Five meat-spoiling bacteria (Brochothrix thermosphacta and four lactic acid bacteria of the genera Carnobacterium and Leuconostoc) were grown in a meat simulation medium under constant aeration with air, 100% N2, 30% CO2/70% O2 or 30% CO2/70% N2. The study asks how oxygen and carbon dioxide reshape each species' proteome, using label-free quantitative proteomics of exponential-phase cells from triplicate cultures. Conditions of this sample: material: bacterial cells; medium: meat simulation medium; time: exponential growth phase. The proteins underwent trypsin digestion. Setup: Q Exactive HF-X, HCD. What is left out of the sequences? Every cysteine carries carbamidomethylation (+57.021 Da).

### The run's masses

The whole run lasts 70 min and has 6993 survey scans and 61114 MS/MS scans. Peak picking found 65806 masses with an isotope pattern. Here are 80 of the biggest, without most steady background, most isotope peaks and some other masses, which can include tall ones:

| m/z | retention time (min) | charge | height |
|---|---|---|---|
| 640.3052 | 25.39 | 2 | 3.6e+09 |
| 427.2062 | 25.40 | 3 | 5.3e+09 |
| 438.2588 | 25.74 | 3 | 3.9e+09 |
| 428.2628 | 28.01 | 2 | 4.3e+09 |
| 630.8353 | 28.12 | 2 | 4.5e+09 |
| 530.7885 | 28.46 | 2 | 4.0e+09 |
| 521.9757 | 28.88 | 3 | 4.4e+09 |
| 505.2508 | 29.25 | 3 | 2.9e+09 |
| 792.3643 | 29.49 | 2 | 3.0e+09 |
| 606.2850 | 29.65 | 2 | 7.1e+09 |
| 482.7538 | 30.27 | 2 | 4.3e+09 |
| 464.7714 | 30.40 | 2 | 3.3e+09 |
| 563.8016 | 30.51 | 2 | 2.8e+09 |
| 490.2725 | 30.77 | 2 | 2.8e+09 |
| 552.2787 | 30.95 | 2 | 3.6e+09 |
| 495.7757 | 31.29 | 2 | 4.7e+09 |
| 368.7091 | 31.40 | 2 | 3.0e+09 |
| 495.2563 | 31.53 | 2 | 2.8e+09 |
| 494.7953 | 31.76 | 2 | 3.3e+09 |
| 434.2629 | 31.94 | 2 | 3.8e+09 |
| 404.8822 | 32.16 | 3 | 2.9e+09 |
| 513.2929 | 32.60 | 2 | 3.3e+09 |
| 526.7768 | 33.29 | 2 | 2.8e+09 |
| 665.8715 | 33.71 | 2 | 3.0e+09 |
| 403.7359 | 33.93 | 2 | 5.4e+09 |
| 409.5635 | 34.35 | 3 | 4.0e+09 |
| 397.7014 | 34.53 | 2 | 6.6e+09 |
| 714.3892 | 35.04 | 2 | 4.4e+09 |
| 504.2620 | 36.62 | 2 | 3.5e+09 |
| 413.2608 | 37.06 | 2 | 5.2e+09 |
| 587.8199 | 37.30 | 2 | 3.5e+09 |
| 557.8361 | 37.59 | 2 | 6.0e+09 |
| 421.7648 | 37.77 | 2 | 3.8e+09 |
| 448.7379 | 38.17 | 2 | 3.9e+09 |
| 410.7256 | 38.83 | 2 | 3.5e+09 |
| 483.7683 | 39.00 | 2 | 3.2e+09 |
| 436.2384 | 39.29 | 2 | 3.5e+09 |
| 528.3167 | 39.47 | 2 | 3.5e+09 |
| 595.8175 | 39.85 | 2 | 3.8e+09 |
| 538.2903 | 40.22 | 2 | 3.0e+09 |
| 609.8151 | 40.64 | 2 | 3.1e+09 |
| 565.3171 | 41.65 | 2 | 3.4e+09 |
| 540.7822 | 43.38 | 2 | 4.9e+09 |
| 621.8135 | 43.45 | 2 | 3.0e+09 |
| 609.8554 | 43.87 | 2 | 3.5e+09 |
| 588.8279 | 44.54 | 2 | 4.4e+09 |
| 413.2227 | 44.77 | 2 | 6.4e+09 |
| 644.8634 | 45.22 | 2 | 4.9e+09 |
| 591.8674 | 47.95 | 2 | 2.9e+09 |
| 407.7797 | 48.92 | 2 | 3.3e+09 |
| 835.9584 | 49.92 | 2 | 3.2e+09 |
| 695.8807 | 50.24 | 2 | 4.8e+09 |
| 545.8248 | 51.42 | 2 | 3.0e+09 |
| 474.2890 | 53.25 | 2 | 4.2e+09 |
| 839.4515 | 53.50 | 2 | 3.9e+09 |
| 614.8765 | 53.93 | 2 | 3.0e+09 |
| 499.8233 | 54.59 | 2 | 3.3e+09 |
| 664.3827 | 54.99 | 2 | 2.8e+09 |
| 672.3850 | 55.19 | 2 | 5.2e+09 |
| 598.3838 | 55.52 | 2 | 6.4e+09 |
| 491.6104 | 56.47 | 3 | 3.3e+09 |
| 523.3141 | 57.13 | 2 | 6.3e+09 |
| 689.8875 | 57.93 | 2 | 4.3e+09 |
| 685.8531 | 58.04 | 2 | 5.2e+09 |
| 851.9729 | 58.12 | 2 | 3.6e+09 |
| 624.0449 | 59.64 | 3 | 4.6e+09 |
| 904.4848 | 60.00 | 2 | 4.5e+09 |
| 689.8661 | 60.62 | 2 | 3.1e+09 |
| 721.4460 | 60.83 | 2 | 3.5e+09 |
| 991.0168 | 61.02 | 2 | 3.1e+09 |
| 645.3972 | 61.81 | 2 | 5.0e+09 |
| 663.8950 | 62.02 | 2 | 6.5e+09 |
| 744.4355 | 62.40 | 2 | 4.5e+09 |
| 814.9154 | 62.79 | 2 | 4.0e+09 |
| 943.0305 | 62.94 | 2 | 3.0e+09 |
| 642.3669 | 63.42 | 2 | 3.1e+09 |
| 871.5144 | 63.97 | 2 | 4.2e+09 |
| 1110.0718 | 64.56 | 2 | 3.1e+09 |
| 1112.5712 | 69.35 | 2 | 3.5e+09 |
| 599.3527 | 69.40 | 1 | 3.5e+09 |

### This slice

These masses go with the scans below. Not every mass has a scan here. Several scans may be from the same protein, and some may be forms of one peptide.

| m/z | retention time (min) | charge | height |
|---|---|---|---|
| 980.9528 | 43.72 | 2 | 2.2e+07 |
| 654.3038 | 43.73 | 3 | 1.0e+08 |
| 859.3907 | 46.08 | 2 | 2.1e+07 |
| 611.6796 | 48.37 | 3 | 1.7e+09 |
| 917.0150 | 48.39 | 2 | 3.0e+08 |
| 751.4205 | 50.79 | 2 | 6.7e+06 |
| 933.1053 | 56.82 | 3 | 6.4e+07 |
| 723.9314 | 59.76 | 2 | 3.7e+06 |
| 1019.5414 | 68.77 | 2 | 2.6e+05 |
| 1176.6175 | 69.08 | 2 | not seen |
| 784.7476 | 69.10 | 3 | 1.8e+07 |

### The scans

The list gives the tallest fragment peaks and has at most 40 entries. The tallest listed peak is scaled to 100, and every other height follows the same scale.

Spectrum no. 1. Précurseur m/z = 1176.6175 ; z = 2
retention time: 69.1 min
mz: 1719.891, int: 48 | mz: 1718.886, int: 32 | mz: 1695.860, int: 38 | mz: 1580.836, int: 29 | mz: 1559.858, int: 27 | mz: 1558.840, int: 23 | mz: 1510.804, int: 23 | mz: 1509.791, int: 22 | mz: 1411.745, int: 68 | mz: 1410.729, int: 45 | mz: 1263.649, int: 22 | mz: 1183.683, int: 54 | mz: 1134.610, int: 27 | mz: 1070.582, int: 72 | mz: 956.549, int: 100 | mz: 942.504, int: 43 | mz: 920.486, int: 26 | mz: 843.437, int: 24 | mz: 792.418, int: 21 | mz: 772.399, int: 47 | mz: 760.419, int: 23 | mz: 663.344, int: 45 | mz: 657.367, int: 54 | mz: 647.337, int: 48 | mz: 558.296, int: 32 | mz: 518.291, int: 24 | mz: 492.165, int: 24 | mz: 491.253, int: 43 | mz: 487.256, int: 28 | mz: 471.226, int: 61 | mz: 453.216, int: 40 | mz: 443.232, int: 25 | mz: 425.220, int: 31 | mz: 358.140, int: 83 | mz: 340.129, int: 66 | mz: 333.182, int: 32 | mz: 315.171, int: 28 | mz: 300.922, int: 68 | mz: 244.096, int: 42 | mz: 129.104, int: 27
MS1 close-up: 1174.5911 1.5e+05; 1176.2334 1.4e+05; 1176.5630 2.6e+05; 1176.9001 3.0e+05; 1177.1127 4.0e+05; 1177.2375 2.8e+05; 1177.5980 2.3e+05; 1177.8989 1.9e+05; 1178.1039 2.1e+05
Best hit: KDATAAVDAVFETIQSTLSAGEK
Confidence in the match: 99%
Source protein: DNA-binding protein HU (CKN69_10455, A0A2R8A0F1)
Marked peaks: 333.182 y3, 491.253 y5, 792.418 y8, 920.486 y9, 1134.610 y11, 1263.649 y12, 1410.729 y13, 1509.791 y14, 1580.836 y15, 1695.860 y16, 315.171 b3, 487.256 b5, 558.296 b6, 657.367 b7, 772.399 b8, 843.437 b9, 942.504 b10, 129.104 y1-H2O, 1411.745 y13 iso1, 1510.804 y14 iso1
Further peaks fit a co-eluting peptide: ENNLYCFDLLNPVIEEIEK/2 at m/z 1176.59, with 244.096 b2, 358.140 b3, 471.226 b4, 518.291 y4, 647.337 y5, 760.419 y6, 956.549 y8, 1070.582 y9, 1718.886 y14

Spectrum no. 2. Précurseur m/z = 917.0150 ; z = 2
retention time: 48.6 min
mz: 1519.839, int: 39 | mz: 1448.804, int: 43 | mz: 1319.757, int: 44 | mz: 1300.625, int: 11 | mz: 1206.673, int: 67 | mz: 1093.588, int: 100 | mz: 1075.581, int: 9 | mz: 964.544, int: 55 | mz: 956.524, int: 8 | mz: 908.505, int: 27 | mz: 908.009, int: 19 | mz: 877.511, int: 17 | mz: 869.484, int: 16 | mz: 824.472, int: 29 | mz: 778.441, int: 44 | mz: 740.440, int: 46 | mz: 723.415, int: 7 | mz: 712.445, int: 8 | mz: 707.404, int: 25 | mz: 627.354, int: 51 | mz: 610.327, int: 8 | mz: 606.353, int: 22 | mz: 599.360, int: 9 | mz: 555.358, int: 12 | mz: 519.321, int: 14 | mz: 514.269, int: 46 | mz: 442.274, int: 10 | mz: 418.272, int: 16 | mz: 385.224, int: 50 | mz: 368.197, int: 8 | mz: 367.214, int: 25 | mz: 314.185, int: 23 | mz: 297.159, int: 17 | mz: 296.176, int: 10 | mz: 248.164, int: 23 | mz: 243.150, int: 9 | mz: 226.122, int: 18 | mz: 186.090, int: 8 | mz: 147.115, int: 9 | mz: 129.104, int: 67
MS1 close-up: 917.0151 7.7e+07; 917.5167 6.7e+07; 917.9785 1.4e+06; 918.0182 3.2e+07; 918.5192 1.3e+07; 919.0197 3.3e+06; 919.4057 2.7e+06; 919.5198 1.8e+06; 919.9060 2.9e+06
Best hit: ANKAELIESVATSTGLTK
Confidence in the match: 99%
Source protein: DNA-binding protein HU (CKN69_10455, A0A2R8A0F1)
Marked peaks: 147.115 y1, 248.164 y2, 418.272 y4, 519.321 y5, 606.353 y6, 707.404 y7, 778.441 y8, 877.511 y9, 964.544 y10, 1093.588 y11, 1206.673 y12, 1319.757 y13, 1448.804 y14, 1519.839 y15, 824.472 y16(2+), 186.090 b2, 314.185 b3, 385.224 b4, 514.269 b5, 627.354 b6, 740.440 b7, 869.484 b8, 956.524 b9, 129.104 y1-H2O, 1075.581 y11-H2O, 296.176 b3-H2O, 297.159 b3-NH3, 367.214 b4-H2O, 368.197 b4-NH3, 610.327 b6-NH3, 723.415 b7-NH3, 599.360 a6, 712.445 a7, 908.009 p-H2O(2+), 908.505 p-NH3(2+), 243.150 int. NK, 442.274 int. KAEL

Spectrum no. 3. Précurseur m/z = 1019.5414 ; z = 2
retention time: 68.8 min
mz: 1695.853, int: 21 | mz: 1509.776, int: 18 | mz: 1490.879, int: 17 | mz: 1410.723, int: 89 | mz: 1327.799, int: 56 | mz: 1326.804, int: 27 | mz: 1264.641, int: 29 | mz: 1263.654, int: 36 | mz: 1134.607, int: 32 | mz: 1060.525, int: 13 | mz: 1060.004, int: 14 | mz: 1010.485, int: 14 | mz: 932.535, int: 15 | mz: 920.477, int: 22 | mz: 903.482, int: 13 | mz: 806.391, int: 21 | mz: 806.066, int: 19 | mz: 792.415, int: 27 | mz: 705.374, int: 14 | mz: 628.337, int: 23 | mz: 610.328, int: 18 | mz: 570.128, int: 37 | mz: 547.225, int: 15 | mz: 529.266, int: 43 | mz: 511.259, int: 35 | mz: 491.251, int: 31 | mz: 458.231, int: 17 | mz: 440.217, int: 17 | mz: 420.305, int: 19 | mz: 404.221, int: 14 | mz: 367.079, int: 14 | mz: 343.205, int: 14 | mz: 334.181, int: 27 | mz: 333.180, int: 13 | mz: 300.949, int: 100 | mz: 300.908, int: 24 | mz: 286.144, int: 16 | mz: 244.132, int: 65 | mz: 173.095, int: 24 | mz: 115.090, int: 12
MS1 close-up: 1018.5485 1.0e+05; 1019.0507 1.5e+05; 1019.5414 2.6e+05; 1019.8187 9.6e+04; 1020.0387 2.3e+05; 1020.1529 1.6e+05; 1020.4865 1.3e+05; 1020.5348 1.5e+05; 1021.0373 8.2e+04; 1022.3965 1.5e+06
Compared with scan 1, this peptide measures about 314.15 Da lighter. The peaks in common include scan 1's y5, y8, y9, y11, y12, y13, y14 and y16. Moved by the same mass: scan 1's b7 to 343.205 (b4 here), b10 to 628.337 (b7 here).
Best hit: TAAVDAVFETIQSTLSAGEK
Confidence in the match: 99%
Source protein: DNA-binding protein HU (CKN69_10455, A0A2R8A0F1)
Marked peaks: 333.180 y3, 404.221 y4, 491.251 y5, 792.415 y8, 920.477 y9, 1134.607 y11, 1263.654 y12, 1410.723 y13, 1509.776 y14, 1695.853 y16, 173.095 b2, 244.132 b3, 343.205 b4, 458.231 b5, 529.266 b6, 628.337 b7, 440.217 b5-H2O, 511.259 b6-H2O, 610.328 b7-H2O, 286.144 int. AVD

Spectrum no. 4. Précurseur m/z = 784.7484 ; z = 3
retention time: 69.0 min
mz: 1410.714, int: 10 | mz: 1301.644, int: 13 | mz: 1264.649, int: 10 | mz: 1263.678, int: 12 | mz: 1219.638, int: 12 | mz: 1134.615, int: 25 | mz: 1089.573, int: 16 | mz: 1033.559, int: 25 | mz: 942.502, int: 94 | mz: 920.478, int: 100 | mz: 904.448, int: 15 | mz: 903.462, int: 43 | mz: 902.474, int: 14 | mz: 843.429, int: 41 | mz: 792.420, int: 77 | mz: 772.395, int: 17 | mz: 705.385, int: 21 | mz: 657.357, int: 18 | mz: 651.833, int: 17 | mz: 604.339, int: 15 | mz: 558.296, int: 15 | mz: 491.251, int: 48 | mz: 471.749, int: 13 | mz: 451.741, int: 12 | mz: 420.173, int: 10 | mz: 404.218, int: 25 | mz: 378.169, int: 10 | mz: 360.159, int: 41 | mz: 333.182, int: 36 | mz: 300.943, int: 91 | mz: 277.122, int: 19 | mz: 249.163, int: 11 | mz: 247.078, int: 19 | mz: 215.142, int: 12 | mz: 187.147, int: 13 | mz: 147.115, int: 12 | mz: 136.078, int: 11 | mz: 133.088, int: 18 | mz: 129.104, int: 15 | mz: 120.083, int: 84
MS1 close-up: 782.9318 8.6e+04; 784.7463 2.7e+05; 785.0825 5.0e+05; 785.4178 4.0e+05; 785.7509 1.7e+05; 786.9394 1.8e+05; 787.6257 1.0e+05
Same neutral mass as scan 1, at another charge and at about the same time. Shared peaks include that scan's b9, b10, y3, y5, y8, y9, y11 and y13.
Best hit: KDATAAVDAVFETIQSTLSAGEK
Confidence in the match: 99%
Source protein: DNA-binding protein HU (CKN69_10455, A0A2R8A0F1)
Marked peaks: 147.115 y1, 333.182 y3, 404.218 y4, 491.251 y5, 604.339 y6, 705.385 y7, 792.420 y8, 920.478 y9, 1033.559 y10, 1134.615 y11, 1410.714 y13, 558.296 b6, 657.357 b7, 772.395 b8, 843.429 b9, 942.502 b10, 471.749 b10(2+), 1089.573 b11, 129.104 y1-H2O, 902.474 y9-H2O, 903.462 y9-NH3, 451.741 y9-H2O(2+), 1301.644 b13-H2O, 187.147 int. TI-CO, 215.142 int. TI, 277.122 int. FE, 360.159 int. FET-H2O, 378.169 int. FET, 120.083 imm F

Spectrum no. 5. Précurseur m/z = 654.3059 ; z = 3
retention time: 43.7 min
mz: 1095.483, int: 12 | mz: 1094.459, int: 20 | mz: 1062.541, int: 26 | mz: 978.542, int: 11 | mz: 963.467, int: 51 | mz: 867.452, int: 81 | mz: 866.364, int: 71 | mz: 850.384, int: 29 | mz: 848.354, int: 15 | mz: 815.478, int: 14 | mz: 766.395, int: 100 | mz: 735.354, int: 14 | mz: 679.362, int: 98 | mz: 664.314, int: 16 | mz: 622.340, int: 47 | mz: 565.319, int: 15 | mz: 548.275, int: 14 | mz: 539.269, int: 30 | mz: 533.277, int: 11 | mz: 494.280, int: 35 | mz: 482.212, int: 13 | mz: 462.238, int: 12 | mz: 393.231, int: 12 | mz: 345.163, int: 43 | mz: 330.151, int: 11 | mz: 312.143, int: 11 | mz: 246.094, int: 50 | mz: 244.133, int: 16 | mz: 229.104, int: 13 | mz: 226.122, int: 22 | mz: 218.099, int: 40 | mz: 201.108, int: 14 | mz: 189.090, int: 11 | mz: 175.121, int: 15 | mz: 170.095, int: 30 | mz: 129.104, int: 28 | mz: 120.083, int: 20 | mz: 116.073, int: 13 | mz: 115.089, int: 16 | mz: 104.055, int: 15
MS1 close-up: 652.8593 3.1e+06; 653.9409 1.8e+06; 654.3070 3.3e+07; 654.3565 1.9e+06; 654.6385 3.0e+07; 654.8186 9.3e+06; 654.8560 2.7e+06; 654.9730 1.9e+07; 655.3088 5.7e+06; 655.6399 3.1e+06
Best hit: DKTGDFSDPMTSGGATFAR
Confidence in the match: 99%
Source protein: Dipeptidase (CKN69_10985, A0A7Z8G4U7)
Marked peaks: 175.121 y1, 393.231 y3, 494.280 y4, 565.319 y5, 622.340 y6, 679.362 y7, 766.395 y8, 867.452 y9, 548.275 y11(2+), 244.133 b2, 866.364 b8, 482.212 b9(2+), 1094.459 b10, 539.269 y11-H2O(2+), 850.384 y17-H2O(2+), 226.122 b2-H2O, 848.354 b8-H2O, 189.090 int. TS, 201.108 int. PM-CO, 229.104 int. PM, 312.143 int. PMT-H2O, 330.151 int. PMT, 104.055 imm M, 120.083 imm F
Further peaks fit a co-eluting peptide: NMVLDAMASNNK/2 at m/z 654.32, with 246.094 b2, 345.163 b3, 462.238 y4, 533.277 y5, 664.314 y6, 735.354 y7, 963.467 y9, 1062.541 y10

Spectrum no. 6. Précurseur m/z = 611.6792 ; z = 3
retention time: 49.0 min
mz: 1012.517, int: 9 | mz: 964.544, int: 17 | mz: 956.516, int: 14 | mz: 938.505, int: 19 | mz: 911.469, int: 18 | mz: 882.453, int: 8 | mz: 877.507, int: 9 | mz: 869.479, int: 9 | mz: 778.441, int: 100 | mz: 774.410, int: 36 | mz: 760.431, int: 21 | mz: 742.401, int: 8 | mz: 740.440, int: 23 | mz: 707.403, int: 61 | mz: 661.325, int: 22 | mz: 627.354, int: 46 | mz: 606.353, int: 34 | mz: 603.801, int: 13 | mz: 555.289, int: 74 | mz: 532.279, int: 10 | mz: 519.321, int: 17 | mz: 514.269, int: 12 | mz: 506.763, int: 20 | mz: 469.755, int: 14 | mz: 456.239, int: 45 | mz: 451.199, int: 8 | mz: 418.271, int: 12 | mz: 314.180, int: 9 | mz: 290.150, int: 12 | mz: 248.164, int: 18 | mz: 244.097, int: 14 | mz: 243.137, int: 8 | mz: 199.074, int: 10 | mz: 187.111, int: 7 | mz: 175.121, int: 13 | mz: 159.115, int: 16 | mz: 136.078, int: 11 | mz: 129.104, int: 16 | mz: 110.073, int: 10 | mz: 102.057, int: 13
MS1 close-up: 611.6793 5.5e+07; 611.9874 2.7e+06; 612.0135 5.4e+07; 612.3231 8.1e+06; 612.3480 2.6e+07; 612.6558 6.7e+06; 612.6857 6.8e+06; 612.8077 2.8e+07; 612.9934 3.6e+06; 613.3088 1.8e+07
The same neutral mass as scan 2, at another charge and at about the same time. Shared peaks include scan 2's y2, y4, y5, y6, y7, y8, y9 and y10.
Best hit: ANKAELIESVATSTGLTK
Confidence in the match: 99%
Source protein: DNA-binding protein HU (CKN69_10455, A0A2R8A0F1)
Marked peaks: 248.164 y2, 418.271 y4, 519.321 y5, 606.353 y6, 707.403 y7, 778.441 y8, 877.507 y9, 964.544 y10, 514.269 b5, 627.354 b6, 740.440 b7, 869.479 b8, 956.516 b9, 129.104 y1-H2O, 760.431 y8-H2O, 938.505 b9-H2O, 469.755 b9-H2O(2+), 159.115 int. SV-CO, 187.111 int. SV, 243.137 int. EL, 102.057 imm E

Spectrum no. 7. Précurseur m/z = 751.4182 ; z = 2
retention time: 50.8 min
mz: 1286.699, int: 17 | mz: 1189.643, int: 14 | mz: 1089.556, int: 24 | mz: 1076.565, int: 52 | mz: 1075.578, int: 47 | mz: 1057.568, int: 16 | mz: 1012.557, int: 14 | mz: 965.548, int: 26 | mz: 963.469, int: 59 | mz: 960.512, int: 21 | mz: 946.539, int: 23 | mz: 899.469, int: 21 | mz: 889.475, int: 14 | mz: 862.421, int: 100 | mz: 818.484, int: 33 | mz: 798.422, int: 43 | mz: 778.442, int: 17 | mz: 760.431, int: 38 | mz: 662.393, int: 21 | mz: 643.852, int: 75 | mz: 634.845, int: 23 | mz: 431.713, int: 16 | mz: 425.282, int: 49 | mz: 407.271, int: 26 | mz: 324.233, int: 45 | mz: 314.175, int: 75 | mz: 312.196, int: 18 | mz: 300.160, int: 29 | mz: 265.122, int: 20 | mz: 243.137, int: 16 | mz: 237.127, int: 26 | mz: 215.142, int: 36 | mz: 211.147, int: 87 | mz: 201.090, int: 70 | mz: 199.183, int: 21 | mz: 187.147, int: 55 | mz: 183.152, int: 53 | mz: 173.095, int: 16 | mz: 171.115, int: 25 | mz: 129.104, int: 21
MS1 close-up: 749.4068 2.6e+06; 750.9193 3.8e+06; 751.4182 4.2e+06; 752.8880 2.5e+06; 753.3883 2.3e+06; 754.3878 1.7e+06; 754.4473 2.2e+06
Best hit: TLPLLTPM(+15.99)SEVAGR picked at isotope +1
Confidence in the match: 85%
Source protein: Alanine dehydrogenase (ald, A0AAW8RA40)
Marked peaks: 862.421 y8, 431.713 y8(2+), 963.469 y9, 1076.565 y10, 1189.643 y11, 1286.699 y12, 643.852 y12(2+), 215.142 b2, 312.196 b3, 425.282 b4, 798.422 y8-CH4SO, 899.469 y9-CH4SO, 1012.557 y10-CH4SO, 634.845 y12-H2O(2+), 407.271 b4-H2O, 187.147 a2, 300.160 int. EVA, 324.233 int. LPL

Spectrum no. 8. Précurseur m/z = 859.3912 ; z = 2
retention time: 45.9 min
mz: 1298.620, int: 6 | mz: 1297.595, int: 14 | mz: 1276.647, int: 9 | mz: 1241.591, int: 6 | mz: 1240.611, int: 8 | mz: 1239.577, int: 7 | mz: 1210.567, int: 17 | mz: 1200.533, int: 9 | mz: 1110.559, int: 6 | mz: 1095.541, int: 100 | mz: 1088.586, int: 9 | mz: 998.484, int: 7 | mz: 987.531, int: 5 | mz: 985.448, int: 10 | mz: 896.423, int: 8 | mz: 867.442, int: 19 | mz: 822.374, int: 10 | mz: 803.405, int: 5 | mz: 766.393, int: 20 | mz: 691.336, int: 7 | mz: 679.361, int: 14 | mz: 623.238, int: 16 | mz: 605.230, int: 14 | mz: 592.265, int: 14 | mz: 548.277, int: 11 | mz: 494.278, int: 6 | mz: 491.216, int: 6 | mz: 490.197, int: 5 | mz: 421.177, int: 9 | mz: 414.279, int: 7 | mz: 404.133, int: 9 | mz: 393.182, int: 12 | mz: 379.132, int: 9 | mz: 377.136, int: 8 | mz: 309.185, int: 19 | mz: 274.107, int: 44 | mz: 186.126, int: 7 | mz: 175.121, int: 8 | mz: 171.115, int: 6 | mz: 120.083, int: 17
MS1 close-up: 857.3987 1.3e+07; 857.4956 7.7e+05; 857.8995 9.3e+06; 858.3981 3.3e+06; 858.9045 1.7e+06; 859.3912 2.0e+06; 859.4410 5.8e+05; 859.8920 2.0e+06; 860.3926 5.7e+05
Compared with scan 5, this peptide measures about 243.13 Da lighter. Shared peaks include that scan's y1, y4, y7, y8, y9 and y11(2+). Moved by the same mass: scan 5's b8 to 623.238 (b6 here).
Best hit: TGDFSDPMTSGGATFAR
Confidence in the match: 99%
Source protein: Dipeptidase (CKN69_10985, A0A7Z8G4U7)
Marked peaks: 175.121 y1, 494.278 y4, 679.361 y7, 766.393 y8, 867.442 y9, 998.484 y10, 1095.541 y11, 548.277 y11(2+), 1210.567 y12, 1297.595 y13, 274.107 b3, 421.177 b4, 623.238 b6, 490.197 b5-H2O, 605.230 b6-H2O, 393.182 a4, 120.083 imm F

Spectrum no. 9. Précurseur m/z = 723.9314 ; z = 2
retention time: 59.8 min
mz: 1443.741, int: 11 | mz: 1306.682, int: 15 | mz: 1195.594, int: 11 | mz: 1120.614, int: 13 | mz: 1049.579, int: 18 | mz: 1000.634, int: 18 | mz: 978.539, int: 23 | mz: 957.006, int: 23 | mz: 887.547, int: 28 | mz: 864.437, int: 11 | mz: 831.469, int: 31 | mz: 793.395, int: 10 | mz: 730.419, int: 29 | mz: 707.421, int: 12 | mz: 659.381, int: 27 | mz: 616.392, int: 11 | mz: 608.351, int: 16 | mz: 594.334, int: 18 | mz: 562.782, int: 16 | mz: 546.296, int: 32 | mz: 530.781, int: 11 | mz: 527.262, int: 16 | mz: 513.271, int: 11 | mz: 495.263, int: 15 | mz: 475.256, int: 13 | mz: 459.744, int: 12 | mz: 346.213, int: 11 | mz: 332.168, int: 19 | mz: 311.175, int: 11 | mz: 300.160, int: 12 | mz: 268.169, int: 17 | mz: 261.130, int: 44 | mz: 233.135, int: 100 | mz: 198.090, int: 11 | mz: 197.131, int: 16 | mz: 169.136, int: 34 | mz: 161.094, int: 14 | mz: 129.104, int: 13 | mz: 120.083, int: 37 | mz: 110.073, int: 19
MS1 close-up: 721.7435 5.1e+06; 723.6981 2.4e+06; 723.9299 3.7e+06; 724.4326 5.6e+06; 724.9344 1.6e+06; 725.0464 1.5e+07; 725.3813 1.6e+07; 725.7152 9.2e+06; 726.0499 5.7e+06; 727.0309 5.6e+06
Best hit: none found

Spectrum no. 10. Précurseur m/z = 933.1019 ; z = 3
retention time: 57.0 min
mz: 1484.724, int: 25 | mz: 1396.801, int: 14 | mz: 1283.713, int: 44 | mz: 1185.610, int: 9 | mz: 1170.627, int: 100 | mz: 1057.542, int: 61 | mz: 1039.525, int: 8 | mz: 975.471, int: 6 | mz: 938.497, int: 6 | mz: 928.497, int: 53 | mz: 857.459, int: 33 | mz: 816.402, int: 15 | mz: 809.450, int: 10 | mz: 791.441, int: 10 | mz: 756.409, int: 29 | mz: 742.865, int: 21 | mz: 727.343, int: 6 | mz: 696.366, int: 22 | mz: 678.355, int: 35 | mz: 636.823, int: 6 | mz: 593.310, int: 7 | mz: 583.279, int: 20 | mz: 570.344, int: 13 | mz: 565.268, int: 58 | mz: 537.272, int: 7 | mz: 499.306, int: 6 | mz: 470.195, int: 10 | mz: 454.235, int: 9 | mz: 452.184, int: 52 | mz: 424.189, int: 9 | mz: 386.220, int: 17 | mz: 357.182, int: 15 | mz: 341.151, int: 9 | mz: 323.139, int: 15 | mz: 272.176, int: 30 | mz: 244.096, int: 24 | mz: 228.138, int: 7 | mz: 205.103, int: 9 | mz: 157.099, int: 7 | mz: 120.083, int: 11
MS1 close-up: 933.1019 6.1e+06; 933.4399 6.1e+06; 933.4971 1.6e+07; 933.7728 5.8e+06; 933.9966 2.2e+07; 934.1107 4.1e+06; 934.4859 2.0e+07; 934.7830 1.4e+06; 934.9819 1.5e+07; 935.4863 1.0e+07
Best hit: TMDNCVAFGAVFPDSPITFHEANEK
Confidence in the match: 90%
Source protein: Dipeptidase (CKN69_10985, A0A7Z8G4U7)
Marked peaks: 727.343 y6, 975.471 y8, 1185.610 y10, 593.310 y10(2+), 636.823 y11(2+), 1484.724 y13, 742.865 y13(2+), 816.402 y14(2+), 205.103 a2, 120.083 imm F

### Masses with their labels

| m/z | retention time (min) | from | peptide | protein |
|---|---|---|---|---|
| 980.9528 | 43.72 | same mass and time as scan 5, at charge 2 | DKTGDFSDPMTSGGATFAR | Dipeptidase (A0A7Z8G4U7) |
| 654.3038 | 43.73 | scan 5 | DKTGDFSDPMTSGGATFAR | Dipeptidase (A0A7Z8G4U7) |
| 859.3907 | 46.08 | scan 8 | TGDFSDPMTSGGATFAR | Dipeptidase (A0A7Z8G4U7) |
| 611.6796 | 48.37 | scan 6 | ANKAELIESVATSTGLTK | DNA-binding protein HU (A0A2R8A0F1) |
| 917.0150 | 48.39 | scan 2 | ANKAELIESVATSTGLTK | DNA-binding protein HU (A0A2R8A0F1) |
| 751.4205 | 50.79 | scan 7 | TLPLLTPM(+15.99)SEVAGR picked at isotope +1 | ald |
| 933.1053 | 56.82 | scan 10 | TMDNCVAFGAVFPDSPITFHEANEK | Dipeptidase (A0A7Z8G4U7) |
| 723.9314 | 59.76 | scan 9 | not assigned | - |
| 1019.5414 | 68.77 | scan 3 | TAAVDAVFETIQSTLSAGEK | DNA-binding protein HU (A0A2R8A0F1) |
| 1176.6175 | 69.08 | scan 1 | KDATAAVDAVFETIQSTLSAGEK | DNA-binding protein HU (A0A2R8A0F1) |
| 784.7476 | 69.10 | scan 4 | KDATAAVDAVFETIQSTLSAGEK | DNA-binding protein HU (A0A2R8A0F1) |

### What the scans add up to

- Scans 1, 2, 3, 4 and 6: 3 peptides of DNA-binding protein HU (CKN69_10455, A0A2R8A0F1). These scans cover residues 2-42 of its 91 residues.
- Scans 5, 8 and 10: 3 peptides of Dipeptidase (CKN69_10985, A0A7Z8G4U7). These scans cover residues 379-422 of its 445 residues.